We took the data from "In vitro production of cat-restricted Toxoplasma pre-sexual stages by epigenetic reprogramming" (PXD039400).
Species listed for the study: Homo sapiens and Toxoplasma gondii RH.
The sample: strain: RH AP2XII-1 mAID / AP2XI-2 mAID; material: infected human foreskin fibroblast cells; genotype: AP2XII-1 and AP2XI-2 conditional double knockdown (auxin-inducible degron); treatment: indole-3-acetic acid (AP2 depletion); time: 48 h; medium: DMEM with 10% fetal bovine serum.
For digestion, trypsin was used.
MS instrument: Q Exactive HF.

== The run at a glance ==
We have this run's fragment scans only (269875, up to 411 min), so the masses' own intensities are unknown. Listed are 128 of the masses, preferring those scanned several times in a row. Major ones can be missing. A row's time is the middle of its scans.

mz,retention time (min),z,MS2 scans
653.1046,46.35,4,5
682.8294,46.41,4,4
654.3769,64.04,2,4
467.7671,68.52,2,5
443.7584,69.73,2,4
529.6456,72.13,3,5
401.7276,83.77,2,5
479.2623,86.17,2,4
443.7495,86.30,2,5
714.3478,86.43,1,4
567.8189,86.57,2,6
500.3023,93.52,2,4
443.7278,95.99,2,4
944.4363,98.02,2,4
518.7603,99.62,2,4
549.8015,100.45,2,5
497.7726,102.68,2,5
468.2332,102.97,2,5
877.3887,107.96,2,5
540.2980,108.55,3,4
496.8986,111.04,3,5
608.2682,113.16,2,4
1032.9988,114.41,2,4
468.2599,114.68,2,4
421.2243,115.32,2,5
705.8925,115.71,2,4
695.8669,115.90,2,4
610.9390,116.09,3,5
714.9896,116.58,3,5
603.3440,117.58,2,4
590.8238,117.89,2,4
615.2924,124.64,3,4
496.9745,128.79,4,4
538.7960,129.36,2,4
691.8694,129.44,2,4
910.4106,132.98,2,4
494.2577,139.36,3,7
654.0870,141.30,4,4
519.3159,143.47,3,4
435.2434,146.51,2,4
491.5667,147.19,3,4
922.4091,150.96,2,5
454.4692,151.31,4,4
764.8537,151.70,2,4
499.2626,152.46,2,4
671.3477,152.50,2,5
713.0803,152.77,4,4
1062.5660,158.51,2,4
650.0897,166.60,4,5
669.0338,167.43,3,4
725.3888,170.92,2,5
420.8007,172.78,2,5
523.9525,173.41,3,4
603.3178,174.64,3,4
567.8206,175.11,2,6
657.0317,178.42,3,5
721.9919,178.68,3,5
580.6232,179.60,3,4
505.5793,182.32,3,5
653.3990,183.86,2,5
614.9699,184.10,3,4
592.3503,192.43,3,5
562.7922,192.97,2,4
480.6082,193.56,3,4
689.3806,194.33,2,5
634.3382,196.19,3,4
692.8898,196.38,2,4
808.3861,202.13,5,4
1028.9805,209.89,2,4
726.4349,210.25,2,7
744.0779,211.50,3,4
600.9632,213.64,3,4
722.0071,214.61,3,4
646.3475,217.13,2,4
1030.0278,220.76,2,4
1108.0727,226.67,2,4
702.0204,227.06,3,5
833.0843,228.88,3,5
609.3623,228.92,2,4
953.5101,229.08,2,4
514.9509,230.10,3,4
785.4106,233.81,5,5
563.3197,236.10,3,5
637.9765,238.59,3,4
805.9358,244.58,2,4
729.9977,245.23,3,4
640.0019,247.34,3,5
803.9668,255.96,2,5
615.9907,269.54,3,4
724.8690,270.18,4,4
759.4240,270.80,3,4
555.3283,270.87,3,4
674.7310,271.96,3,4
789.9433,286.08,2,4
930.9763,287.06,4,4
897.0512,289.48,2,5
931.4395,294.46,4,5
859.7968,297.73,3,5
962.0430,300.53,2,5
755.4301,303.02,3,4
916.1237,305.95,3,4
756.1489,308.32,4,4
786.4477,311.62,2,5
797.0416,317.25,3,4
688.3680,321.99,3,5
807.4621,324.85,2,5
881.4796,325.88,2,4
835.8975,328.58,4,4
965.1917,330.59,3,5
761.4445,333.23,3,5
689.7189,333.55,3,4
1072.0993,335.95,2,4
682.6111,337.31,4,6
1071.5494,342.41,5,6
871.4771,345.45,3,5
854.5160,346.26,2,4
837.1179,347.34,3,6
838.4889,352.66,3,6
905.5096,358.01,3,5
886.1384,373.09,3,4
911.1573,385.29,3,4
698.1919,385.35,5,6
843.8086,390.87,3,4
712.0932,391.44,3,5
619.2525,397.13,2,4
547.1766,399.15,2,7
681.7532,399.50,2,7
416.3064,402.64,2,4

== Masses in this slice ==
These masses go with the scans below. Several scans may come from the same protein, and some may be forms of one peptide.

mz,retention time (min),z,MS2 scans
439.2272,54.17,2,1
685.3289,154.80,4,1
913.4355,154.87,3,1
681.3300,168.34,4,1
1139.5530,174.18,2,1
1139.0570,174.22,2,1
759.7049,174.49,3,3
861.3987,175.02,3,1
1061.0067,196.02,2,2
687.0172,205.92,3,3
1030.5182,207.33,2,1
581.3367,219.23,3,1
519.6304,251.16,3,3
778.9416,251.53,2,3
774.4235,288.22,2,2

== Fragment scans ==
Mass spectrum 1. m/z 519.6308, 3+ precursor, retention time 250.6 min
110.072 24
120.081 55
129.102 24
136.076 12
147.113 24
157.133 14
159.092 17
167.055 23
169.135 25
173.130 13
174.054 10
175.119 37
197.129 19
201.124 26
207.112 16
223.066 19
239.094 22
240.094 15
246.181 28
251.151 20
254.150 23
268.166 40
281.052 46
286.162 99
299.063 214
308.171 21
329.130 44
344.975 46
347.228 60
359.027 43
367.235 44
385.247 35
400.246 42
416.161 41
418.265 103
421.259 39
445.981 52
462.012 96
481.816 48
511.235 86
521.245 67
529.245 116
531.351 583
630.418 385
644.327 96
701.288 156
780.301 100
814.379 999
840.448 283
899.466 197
Ion assignments: b8+ (814.379), y5+ (531.351), y6+ (630.418), b5+ (529.245), y4+ (418.265), b5-H2O+ (511.235), y3+ (347.228), int(PAC[Carbamidomethyl]) (329.130), int(PAC[Carbamidomethyl]S) (416.161), y8-NH3++ (421.259), int(VLAT) (385.247), y2+ (246.181), y4-NH3++ (201.124), y1+ (147.113), y1-H2O+ (129.102)
Ranking:
  LPAC[Carbamidomethyl]SLGDLVLATVK	99%
From: 60S ribosomal protein L23, putative (BN1205_096100, B9PK53, Toxoplasma gondii)

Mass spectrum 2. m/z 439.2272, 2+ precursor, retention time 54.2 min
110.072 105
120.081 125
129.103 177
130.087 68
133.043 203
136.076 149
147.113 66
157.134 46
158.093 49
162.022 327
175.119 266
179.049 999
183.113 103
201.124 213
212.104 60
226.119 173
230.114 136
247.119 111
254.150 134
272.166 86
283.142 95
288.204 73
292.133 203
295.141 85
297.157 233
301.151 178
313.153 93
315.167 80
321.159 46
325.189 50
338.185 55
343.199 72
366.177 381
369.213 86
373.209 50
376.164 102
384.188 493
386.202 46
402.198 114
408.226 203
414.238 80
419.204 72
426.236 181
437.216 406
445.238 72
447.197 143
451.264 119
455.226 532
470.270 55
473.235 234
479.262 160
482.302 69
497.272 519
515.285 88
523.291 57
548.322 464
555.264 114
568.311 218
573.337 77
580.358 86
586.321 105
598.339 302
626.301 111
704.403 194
Ion assignments: y1+ (179.049), b6-H2O+ (497.272), b7-H2O+ (568.311), b2+ (201.124), imm(C(cam)) (133.043), y2+ (292.133), int(SAAA) (301.151), int(SAA) (230.114), b3-H2O+ (254.150), b7+ (586.321), b2-H2O+ (183.113), b6+ (515.285), b5+ (414.238), int(AAAT) (315.167), b4+ (343.199), int(SAA-H2O) (212.104), b4-H2O+ (325.189)
Ranking:
  ISAAATAIC[Carbamidomethyl]	99%
From: 60S ribosomal protein L23, putative (BN1205_096100, B9PK53, Toxoplasma gondii)

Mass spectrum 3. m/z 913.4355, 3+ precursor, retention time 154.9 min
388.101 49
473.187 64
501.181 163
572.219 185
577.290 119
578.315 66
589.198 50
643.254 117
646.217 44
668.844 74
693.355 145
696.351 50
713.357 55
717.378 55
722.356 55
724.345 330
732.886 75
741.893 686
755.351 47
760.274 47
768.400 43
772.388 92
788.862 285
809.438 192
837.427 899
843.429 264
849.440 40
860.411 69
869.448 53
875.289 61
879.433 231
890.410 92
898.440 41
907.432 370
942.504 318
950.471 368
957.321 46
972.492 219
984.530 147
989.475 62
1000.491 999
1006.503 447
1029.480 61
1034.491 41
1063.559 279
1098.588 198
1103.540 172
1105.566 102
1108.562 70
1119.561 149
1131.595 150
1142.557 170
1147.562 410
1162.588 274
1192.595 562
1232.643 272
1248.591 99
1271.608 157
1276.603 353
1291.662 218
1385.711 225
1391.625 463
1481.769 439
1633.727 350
Ion assignments: b8+ (1000.491), b7+ (837.427), b11+ (1391.625), y9+ (1006.503), b9+ (1147.562), y8+ (907.432), b10+ (1276.603), b14+ (1633.727), b6+ (724.345), y9-CH4SO+ (942.504), b13++ (788.862), y11+ (1162.588), y8-CH4SO+ (843.429), a8+ (972.492), y11-CH4SO+ (1098.588), a7+ (809.438), a9+ (1119.561), y10+ (1105.566), y8-NH3+ (890.410), y9-NH3+ (989.475), y6+ (722.356), a6+ (696.351)
Ranking:
  RAEGYFIYFEDNAGVVANNKGEM[Oxidation]K	90%
From: 60S ribosomal protein L23, putative (BN1205_096100, B9PK53, Toxoplasma gondii)

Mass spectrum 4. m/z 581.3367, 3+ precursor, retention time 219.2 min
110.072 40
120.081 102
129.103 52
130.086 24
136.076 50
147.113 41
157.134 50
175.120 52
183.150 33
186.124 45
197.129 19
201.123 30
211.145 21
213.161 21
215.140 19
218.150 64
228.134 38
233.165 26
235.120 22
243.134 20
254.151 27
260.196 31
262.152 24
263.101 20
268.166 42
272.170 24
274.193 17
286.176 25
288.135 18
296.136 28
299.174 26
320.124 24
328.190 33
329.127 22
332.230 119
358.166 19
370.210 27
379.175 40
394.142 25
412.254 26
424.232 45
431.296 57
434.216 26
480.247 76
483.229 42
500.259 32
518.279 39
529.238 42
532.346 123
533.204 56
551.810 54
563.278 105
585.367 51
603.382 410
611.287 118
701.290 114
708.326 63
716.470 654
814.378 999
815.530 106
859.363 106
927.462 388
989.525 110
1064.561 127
Against scan 1, this peptide measures about 185.12 Da heavier. The peaks in common include that scan's b8+ and y1+. Moved by the same mass: that scan's y2+ to 431.296 (y3+ here), y3+ to 532.346 (y4+ here), y4+ to 603.382 (y5+ here), y5+ to 716.470 (y6+ here), y6+ to 815.530 (y7+ here).
Ion assignments: b8+ (814.378), y6+ (716.470), y5+ (603.382), b9+ (927.462), y4+ (532.346), y2+ (332.230), y7+ (815.530), y3+ (431.296), y1-H2O+ (129.103), y5-H2O+ (585.367), int(LAT-H2O) (268.166), y1+ (147.113), int(DLV) (328.190), a2+ (183.150), int(SL) (201.123), int(LAT) (286.176), y1-NH3+ (130.086), int(PAC[Carbamidomethyl]) (329.127), b2+ (211.145), int(LV) (213.161)
Ranking:
  LPAC[Carbamidomethyl]SLGDLVLATVK[Carbamidomethyl]K	90%
From: 60S ribosomal protein L23, putative (BN1205_096100, B9PK53, Toxoplasma gondii)

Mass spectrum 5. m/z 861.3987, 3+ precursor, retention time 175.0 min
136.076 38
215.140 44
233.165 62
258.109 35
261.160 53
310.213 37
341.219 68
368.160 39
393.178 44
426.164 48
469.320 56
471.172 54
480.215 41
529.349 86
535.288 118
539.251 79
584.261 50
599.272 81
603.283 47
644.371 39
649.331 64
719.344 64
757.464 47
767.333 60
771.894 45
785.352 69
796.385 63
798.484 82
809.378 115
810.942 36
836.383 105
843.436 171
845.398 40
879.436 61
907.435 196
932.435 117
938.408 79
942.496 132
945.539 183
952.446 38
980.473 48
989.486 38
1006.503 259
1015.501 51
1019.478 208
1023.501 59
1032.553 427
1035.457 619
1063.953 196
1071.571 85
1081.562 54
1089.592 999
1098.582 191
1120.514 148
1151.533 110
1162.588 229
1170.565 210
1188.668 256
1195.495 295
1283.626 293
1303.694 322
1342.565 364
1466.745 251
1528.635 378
Relative to scan 3, the neutral mass is about 156.11 Da lighter. Shared peaks include that scan's y8+, y9+ and y11+. Shifted by that mass: scan 3's b10+ to 1120.514 (b9+ here).
Ion assignments: y9+ (1006.503), y11+ (1162.588), y8+ (907.435), y8-CH4SO+ (843.436), b9+ (1120.514), y7+ (836.383), y15++ (796.385), y4+ (480.215), y9-NH3+ (989.486), imm(Y) (136.076), b3+ (258.109)
Ranking:
  AEGYFIYFEDNAGVVANNKGEM[Oxidation]K	90%
From: 60S ribosomal protein L23, putative (BN1205_096100, B9PK53, Toxoplasma gondii)

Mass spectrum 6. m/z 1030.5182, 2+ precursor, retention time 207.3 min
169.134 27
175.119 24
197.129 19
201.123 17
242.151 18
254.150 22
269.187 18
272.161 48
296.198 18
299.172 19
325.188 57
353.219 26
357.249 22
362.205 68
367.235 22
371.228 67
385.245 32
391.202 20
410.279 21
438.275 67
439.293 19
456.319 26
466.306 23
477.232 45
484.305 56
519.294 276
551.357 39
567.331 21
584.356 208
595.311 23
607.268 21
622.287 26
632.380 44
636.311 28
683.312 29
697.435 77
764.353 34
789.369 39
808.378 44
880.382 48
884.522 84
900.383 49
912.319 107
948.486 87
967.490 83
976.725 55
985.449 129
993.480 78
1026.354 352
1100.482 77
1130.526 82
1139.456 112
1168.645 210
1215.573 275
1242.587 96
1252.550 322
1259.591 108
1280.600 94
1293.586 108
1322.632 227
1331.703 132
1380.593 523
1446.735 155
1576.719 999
Ion assignments: y15+ (1576.719), y13+ (1380.593), y9+ (1026.354), y11+ (1252.550), y10+ (1139.456), y8+ (912.319), y4+ (362.205), int(PVGAL) (438.275), b4+ (371.228), int(PVGA) (325.188), b5+ (484.305), int(TLG) (272.161), y5+ (477.232), int(PVGALI) (551.357), int(TLGL) (385.245), int(PV-CO) (169.134), b4-H2O+ (353.219), a5+ (456.319), b5-H2O+ (466.306), int(PVG) (254.150), int(GLPV) (367.235), int(PV) (197.129), b3-H2O+ (296.198), int(GAL) (242.151), b2+ (201.123)
Ranking:
  VTLGLPVGALINC[Carbamidomethyl]C[Carbamidomethyl]DN[Deamidated]SGAK	99%
From: 60S ribosomal protein L23, putative (BN1205_096100, B9PK53, Toxoplasma gondii)

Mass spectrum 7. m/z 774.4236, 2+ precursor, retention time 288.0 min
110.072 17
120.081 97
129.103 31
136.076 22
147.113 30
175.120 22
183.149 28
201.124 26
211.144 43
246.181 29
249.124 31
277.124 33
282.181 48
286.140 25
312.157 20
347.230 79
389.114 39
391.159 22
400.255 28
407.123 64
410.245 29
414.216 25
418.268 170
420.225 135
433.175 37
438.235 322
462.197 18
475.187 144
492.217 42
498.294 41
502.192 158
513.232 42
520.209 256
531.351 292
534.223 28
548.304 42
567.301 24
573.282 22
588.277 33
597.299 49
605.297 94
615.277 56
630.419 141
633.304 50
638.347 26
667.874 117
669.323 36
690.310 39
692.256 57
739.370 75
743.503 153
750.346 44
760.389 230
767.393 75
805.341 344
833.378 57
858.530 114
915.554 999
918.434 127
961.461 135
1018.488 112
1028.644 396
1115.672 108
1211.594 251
Against scan 1, this peptide measures about 9.04 Da lighter. The peaks in common include scan 1's y1+, y2+, y3+, y4+, y5+ and y6+. Shifted by that mass: scan 1's b5+ to 520.209, b8+ to 805.341.
Ion assignments: y9+ (915.554), y10+ (1028.644), b8+ (805.341), y5+ (531.351), b5+ (520.209), y4+ (418.268), b5-H2O+ (502.192), y7+ (743.503), y6+ (630.419), b9+ (918.434), y8+ (858.530), y11+ (1115.672), y3+ (347.230), int(PAC[Trioxidation]S) (407.123), b6-H2O+ (615.277), b3+ (282.181), b2+ (211.144), b7+ (690.310), b4+ (433.175), y1-H2O+ (129.103), y1+ (147.113), y2+ (246.181), a2+ (183.149), y4-H2O+ (400.255), int(SL) (201.124), int(LGD) (286.140)
Ranking:
  LPAC[Trioxidation]SLGDLVLATVK	90%
From: 60S ribosomal protein L23, putative (BN1205_096100, B9PK53, Toxoplasma gondii)

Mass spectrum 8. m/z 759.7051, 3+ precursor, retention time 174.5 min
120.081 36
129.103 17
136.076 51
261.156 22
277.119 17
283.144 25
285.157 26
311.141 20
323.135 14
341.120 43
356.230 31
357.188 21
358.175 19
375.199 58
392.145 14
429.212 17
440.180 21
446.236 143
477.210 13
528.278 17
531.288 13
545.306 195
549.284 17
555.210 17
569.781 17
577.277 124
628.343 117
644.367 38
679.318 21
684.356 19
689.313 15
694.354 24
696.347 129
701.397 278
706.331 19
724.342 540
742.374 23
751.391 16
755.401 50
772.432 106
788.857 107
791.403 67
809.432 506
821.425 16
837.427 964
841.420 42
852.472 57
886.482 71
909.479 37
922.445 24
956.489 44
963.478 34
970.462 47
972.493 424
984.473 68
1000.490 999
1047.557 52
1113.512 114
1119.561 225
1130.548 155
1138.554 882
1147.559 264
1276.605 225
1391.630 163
Relative to scan 3, the neutral mass is about 461.19 Da lighter. Recurring here: that scan's b6+, b7+, b8+, b9+, b10+, b11+ and b13++. Shifted by that mass: scan 3's y8+ to 446.236 (y4+ here), y9+ to 545.306 (y5+ here), y11+ to 701.397 (y7+ here).
Ion assignments: b8+ (1000.490), b7+ (837.427), b6+ (724.342), a7+ (809.432), a8+ (972.493), y7+ (701.397), b9+ (1147.559), b10+ (1276.605), a9+ (1119.561), y5+ (545.306), b11+ (1391.630), y11+ (1130.548), y4+ (446.236), a6+ (696.347), b5+ (577.277), y11-NH3+ (1113.512), b13++ (788.857), y8+ (772.432), y9+ (886.482), y10-NH3+ (984.473), y3+ (375.199), imm(Y) (136.076), y8-NH3+ (755.401), imm(F) (120.081), int(VAN) (285.157), int(YF-CO) (283.144), y2+ (261.156), int(YFE) (440.180), b3+ (357.188), int(YF) (311.141), b6-H2O+ (706.331), y3-NH3+ (358.175), y5-NH3+ (528.278), y1-H2O+ (129.103), int(FE) (277.119), int(YFED) (555.210), y4-NH3+ (429.212), int(FED) (392.145)
Ranking:
  RAEGYFIYFEDNAGVVANNK	99%
From: 60S ribosomal protein L23, putative (BN1205_096100, B9PK53, Toxoplasma gondii)

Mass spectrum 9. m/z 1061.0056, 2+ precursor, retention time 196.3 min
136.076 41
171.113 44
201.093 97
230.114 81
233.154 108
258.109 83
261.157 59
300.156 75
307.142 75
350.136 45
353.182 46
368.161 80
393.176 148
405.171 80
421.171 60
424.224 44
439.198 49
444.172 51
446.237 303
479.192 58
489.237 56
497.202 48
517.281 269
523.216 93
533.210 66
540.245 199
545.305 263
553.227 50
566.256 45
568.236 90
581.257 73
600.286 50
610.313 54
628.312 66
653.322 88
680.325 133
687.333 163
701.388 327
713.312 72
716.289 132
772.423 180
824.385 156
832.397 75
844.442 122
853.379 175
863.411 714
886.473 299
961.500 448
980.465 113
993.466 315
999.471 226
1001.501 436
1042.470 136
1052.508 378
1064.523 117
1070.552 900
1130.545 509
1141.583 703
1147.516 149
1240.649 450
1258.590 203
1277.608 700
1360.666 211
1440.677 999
Relative to scan 8, the neutral mass is about 156.10 Da lighter. Shared peaks include scan 8's y2+, y4+, y5+, y7+, y8+, y9+ and y11+. Moved by the same mass: that scan's b5+ to 421.171 (b4+ here), b6+ to 568.236 (b5+ here).
Ion assignments: y13+ (1440.677), y12+ (1277.608), y11+ (1130.545), y10+ (1001.501), y7+ (701.388), y4+ (446.237), y9+ (886.473), y5+ (545.305), a5+ (540.245), y8+ (772.423), a4+ (393.176), b5+ (568.236), b3+ (258.109), a3+ (230.114), int(GYF) (368.161), b4+ (421.171), y2+ (261.157), int(EGYF) (497.202), int(EGY) (350.136), int(YFI) (424.224), imm(Y) (136.076)
Ranking:
  AEGYFIYFEDNAGVVANNK	99%
From: 60S ribosomal protein L23, putative (BN1205_096100, B9PK53, Toxoplasma gondii)

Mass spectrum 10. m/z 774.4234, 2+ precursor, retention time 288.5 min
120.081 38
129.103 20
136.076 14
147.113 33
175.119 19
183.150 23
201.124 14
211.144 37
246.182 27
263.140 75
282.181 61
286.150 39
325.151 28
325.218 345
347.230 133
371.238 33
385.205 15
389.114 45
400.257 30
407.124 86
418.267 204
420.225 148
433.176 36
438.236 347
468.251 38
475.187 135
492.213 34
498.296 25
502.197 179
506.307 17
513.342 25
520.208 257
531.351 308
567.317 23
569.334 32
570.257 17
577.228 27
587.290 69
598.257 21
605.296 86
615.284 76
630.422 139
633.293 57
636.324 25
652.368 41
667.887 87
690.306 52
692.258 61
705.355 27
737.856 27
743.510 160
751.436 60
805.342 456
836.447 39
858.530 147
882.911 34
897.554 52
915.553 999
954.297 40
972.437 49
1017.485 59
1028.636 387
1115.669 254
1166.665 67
The same precursor as scan 7. Recurring here: scan 7's y4+, y5+, y6+, y7+, y8+, y9+, y10+ and y11+.
Ion assignments: y9+ (915.553), b8+ (805.342), y10+ (1028.636), y5+ (531.351), b5+ (520.208), y11+ (1115.669), y4+ (418.267), b5-H2O+ (502.197), y7+ (743.510), y8+ (858.530), y6+ (630.422), y3+ (347.230), a6+ (605.296), int(PAC[Trioxidation]S) (407.124), b6-H2O+ (615.284), b3+ (282.181), b10+ (1017.485), b6+ (633.293), b2+ (211.144), b4+ (433.176), a5+ (492.213), y1+ (147.113), y4-H2O+ (400.257), int(PAC[Trioxidation]SLG) (577.228), y2+ (246.182), y5-H2O+ (513.342), a2+ (183.150), y1-H2O+ (129.103), y10-NH3++ (506.307), int(SL) (201.124)
Ranking:
  LPAC[Trioxidation]SLGDLVLATVK	90%
From: 60S ribosomal protein L23, putative (BN1205_096100, B9PK53, Toxoplasma gondii)

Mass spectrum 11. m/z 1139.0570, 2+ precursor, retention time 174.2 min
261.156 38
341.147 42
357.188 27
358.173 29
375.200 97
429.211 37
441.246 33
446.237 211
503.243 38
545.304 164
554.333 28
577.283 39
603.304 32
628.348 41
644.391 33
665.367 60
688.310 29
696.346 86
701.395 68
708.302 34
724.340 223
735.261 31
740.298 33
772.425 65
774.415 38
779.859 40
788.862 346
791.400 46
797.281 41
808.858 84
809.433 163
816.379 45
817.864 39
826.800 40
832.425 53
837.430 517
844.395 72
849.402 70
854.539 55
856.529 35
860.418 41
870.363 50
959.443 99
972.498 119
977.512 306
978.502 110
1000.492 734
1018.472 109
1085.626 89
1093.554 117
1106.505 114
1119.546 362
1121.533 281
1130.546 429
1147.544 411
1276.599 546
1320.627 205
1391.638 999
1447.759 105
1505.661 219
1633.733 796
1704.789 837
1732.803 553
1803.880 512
Same neutral mass as scan 8, at another charge and at about the same time. Recurring here: that scan's b13++, y2+, y3+, y4+, y5+, y7+, y8+ and y11+.
Ion assignments: b11+ (1391.638), b14+ (1633.733), b8+ (1000.492), b15+ (1732.803), b10+ (1276.599), b7+ (837.430), y11+ (1130.546), b9+ (1147.544), b13++ (788.862), b6+ (724.340), b12+ (1505.661), y4+ (446.237), y5+ (545.304), a7+ (809.433), a8+ (972.498), y3+ (375.200), a6+ (696.346), b14-NH3++ (808.858), y7+ (701.395), y8+ (772.425), b13-H2O++ (779.859), b5+ (577.283), y2+ (261.156), y4-NH3+ (429.211), y3-NH3+ (358.173), b3+ (357.188)
Ranking:
  RAEGYFIYFEDNAGVVANNK	99%
From: 60S ribosomal protein L23, putative (BN1205_096100, B9PK53, Toxoplasma gondii)

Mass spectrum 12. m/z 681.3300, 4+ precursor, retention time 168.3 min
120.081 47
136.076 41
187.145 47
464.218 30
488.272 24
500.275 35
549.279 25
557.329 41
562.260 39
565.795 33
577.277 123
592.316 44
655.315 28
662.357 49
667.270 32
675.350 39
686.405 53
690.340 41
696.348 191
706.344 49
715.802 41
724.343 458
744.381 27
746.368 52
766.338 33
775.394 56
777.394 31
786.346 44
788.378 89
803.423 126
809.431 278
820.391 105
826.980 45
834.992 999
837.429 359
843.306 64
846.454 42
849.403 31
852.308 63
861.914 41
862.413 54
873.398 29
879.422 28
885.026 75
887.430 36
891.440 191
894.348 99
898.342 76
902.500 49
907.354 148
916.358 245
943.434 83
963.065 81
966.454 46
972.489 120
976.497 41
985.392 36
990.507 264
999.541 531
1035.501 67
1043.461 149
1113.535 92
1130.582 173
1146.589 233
Relative to scan 3, this peptide measures about 15.99 Da lighter. Recurring here: scan 3's b6+ and b7+. Shifted by that mass: that scan's y8+ to 891.440, y9+ to 990.507, y11+ to 1146.589.
Ion assignments: b6+ (724.343), b7+ (837.429), a7+ (809.431), y9+ (990.507), y11+ (1146.589), y8+ (891.440), a6+ (696.348), b5+ (577.277), y9-H2O+ (972.489), y15++ (788.378), y16++ iso1 (862.413), imm(F) (120.081), y5+ (592.316), imm(Y) (136.076), y16++ (861.914), y4+ (464.218), a5+ (549.279)
Ranking:
  RAEGYFIYFEDNAGVVANNKGEMK	99%
From: 60S ribosomal protein L23, putative (BN1205_096100, B9PK53, Toxoplasma gondii)

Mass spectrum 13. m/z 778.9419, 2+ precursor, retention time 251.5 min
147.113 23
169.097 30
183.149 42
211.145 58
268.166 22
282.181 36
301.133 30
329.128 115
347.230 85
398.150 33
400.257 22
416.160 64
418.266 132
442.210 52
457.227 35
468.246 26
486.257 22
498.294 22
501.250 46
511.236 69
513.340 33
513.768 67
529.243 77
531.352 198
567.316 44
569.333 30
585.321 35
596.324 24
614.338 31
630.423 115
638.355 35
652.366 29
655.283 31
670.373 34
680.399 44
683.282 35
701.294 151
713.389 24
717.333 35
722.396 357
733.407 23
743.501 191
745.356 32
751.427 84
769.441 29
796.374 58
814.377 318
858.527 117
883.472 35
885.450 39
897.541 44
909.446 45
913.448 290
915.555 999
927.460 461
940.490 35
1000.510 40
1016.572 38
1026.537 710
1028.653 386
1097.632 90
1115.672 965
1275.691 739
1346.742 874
The same neutral mass as scan 1, at another charge. Recurring here: that scan's b5+, b8+, y1+, y3+, y4+, y5+ and y6+.
Ion assignments: y9+ (915.555), y11+ (1115.672), y13+ (1346.742), y12+ (1275.691), b10+ (1026.537), b9+ (927.460), y10+ (1028.653), y14++ (722.396), b8+ (814.377), y5+ (531.352), y7+ (743.501), y4+ (418.266), y8+ (858.527), int(PAC[Carbamidomethyl]) (329.128), y6+ (630.423), y3+ (347.230), b5+ (529.243), b5-H2O+ (511.236), int(PAC[Carbamidomethyl]S) (416.160), b8-H2O+ (796.374), b2+ (211.145), b4+ (442.210), a5+ (501.250), b9-H2O+ (909.446), y9-H2O+ (897.541), a2+ (183.149), b3+ (282.181), y12++ (638.355), y5-H2O+ (513.340), int(PA) (169.097), y14-H2O++ (713.389), y1+ (147.113), y4-H2O+ (400.257)
Ranking:
  LPAC[Carbamidomethyl]SLGDLVLATVK	99%
From: 60S ribosomal protein L23, putative (BN1205_096100, B9PK53, Toxoplasma gondii)

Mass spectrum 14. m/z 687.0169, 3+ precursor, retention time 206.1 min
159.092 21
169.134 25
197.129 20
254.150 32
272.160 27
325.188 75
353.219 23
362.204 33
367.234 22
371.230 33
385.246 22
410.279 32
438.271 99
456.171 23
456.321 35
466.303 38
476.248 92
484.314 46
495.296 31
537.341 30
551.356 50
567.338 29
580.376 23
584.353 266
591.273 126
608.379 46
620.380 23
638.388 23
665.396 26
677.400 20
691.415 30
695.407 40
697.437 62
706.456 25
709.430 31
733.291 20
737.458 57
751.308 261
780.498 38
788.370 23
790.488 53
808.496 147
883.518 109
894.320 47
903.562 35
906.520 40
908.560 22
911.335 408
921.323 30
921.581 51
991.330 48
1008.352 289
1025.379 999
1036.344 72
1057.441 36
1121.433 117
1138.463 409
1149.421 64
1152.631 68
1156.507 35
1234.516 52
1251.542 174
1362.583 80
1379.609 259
Against scan 6, the neutral mass is about 0.99 Da lighter. The peaks in common include that scan's b4+, b5+ and y4+. Moved by the same mass: that scan's y5+ to 476.248, y8+ to 911.335, y9+ to 1025.379, y10+ to 1138.463, y11+ to 1251.542.
Ion assignments: y9+ (1025.379), y10+ (1138.463), y8+ (911.335), y9-NH3+ (1008.352), y7+ (751.308), y13+ (1379.609), y11+ (1251.542), b9+ (808.496), y6+ (591.273), y10-NH3+ (1121.433), int(PVGAL) (438.271), y5+ (476.248), y13-NH3+ (1362.583), int(PVGA) (325.188), b8+ (737.458), b9-H2O+ (790.488), y11-NH3+ (1234.516), b10+ (921.581), int(PVGALI) (551.356), y8-NH3+ (894.320), b5+ (484.314), a9+ (780.498), b5-H2O+ (466.303), a5+ (456.321), b10-H2O+ (903.562), b4+ (371.230), y4+ (362.204), int(PVG) (254.150), int(TLG) (272.160), int(PV-CO) (169.134), y8++ (456.171), y15++ (788.370), b4-H2O+ (353.219), int(TLGL) (385.246), int(GLPV) (367.234), y7-H2O+ (733.291), int(PV) (197.129)
Ranking:
  VTLGLPVGALINC[Carbamidomethyl]C[Carbamidomethyl]DNSGAK	99%
From: 60S ribosomal protein L23, putative (BN1205_096100, B9PK53, Toxoplasma gondii)

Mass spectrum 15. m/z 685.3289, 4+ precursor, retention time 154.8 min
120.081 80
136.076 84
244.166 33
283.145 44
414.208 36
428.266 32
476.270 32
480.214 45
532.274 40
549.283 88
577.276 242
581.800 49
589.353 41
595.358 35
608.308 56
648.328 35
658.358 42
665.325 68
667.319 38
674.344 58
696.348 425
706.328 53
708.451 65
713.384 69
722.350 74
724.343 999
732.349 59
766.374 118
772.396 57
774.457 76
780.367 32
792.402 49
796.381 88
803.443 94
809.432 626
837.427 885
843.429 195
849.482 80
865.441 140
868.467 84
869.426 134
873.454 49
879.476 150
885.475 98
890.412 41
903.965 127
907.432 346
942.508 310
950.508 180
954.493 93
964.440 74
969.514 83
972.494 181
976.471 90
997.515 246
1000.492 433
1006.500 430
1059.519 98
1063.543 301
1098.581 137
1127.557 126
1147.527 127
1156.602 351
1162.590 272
The same neutral mass as scan 3, in a different charge state and at about the same time. Recurring here: scan 3's b6+, b7+, b8+, y6+, y8+, y9+ and y11+.
Ion assignments: b6+ (724.343), b7+ (837.427), a7+ (809.432), b8+ (1000.492), y9+ (1006.500), a6+ (696.348), y8+ (907.432), y9-CH4SO+ (942.508), y11+ (1162.590), b5+ (577.276), y8-CH4SO+ (843.429), a8+ (972.494), a5+ (549.283), y15++ (796.381), imm(Y) (136.076), imm(F) (120.081), y6+ (722.350), y13++ (674.344), y7-CH4SO+ (772.396), y5+ (608.308), b6-H2O+ (706.328), y11++ (581.800), y4+ (480.214), y6-CH4SO+ (658.358), y8-NH3+ (890.412), b4+ (414.208)
Ranking:
  RAEGYFIYFEDNAGVVANNKGEM[Oxidation]K	99%
From: 60S ribosomal protein L23, putative (BN1205_096100, B9PK53, Toxoplasma gondii)

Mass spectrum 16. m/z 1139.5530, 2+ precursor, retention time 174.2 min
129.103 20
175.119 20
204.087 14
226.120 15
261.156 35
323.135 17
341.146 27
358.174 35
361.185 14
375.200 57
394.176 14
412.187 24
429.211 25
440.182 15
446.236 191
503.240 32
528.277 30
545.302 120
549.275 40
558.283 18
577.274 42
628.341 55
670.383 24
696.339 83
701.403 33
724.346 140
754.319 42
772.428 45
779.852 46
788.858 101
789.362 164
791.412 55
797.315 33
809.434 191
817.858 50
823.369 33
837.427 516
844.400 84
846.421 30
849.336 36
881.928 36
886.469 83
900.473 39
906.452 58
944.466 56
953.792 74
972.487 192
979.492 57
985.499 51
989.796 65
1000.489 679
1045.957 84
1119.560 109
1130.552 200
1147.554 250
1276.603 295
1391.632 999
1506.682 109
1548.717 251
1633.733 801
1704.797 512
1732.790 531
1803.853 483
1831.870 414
Ion assignments: b11+ (1391.632), b14+ (1633.733), b8+ (1000.489), b15+ (1732.790), b7+ (837.427), a15+ (1704.797), b16+ (1831.870), b10+ (1276.603), b9+ (1147.554), y11+ (1130.552), y4+ (446.236), a7+ (809.434), b13++ iso1 (789.362), b6+ (724.346), y5+ (545.302), a9+ (1119.560), b13++ (788.858), y9+ (886.469), y3+ (375.200), b13-H2O++ (779.852), y8+ (772.428), b5+ (577.274), a5+ (549.275), y3-NH3+ (358.174), y2+ (261.156), y7+ (701.403), y5-NH3+ (528.277), y4-NH3+ (429.211), y1-H2O+ (129.103), int(YFE) (440.182)
Ranking:
  RAEGYFIYFEDNAGVVANNK selected as M+1	99%
From: 60S ribosomal protein L23, putative (BN1205_096100, B9PK53, Toxoplasma gondii)

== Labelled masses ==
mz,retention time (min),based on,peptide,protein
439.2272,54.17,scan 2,ISAAATAIC[Carbamidomethyl],"60S ribosomal protein L23, putative (B9PK53)"
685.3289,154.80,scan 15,RAEGYFIYFEDNAGVVANNKGEM[Oxidation]K,"60S ribosomal protein L23, putative (B9PK53)"
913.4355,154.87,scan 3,RAEGYFIYFEDNAGVVANNKGEM[Oxidation]K,"60S ribosomal protein L23, putative (B9PK53)"
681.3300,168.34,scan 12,RAEGYFIYFEDNAGVVANNKGEMK,"60S ribosomal protein L23, putative (B9PK53)"
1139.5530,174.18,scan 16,RAEGYFIYFEDNAGVVANNK selected as M+1,"60S ribosomal protein L23, putative (B9PK53)"
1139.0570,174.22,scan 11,RAEGYFIYFEDNAGVVANNK,"60S ribosomal protein L23, putative (B9PK53)"
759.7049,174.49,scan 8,RAEGYFIYFEDNAGVVANNK,"60S ribosomal protein L23, putative (B9PK53)"
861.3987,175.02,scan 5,AEGYFIYFEDNAGVVANNKGEM[Oxidation]K,"60S ribosomal protein L23, putative (B9PK53)"
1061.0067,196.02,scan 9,AEGYFIYFEDNAGVVANNK,"60S ribosomal protein L23, putative (B9PK53)"
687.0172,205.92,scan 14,VTLGLPVGALINC[Carbamidomethyl]C[Carbamidomethyl]DNSGAK,"60S ribosomal protein L23, putative (B9PK53)"
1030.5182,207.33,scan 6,VTLGLPVGALINC[Carbamidomethyl]C[Carbamidomethyl]DN[Deamidated]SGAK,"60S ribosomal protein L23, putative (B9PK53)"
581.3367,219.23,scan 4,LPAC[Carbamidomethyl]SLGDLVLATVK[Carbamidomethyl]K,"60S ribosomal protein L23, putative (B9PK53)"
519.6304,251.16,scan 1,LPAC[Carbamidomethyl]SLGDLVLATVK,"60S ribosomal protein L23, putative (B9PK53)"
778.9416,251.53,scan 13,LPAC[Carbamidomethyl]SLGDLVLATVK,"60S ribosomal protein L23, putative (B9PK53)"
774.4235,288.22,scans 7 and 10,LPAC[Trioxidation]SLGDLVLATVK,"60S ribosomal protein L23, putative (B9PK53)"

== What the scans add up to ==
- Scans 1, 2, 3, 4, 5, 6, 7, 8, 9, 10, 11, 12, 13, 14, 15 and 16: 8 peptides of 60S ribosomal protein L23, putative (BN1205_096100, B9PK53, Toxoplasma gondii). These scans cover residues 15-34, 51-66, 89-112 and 131-139 of its 139 residues.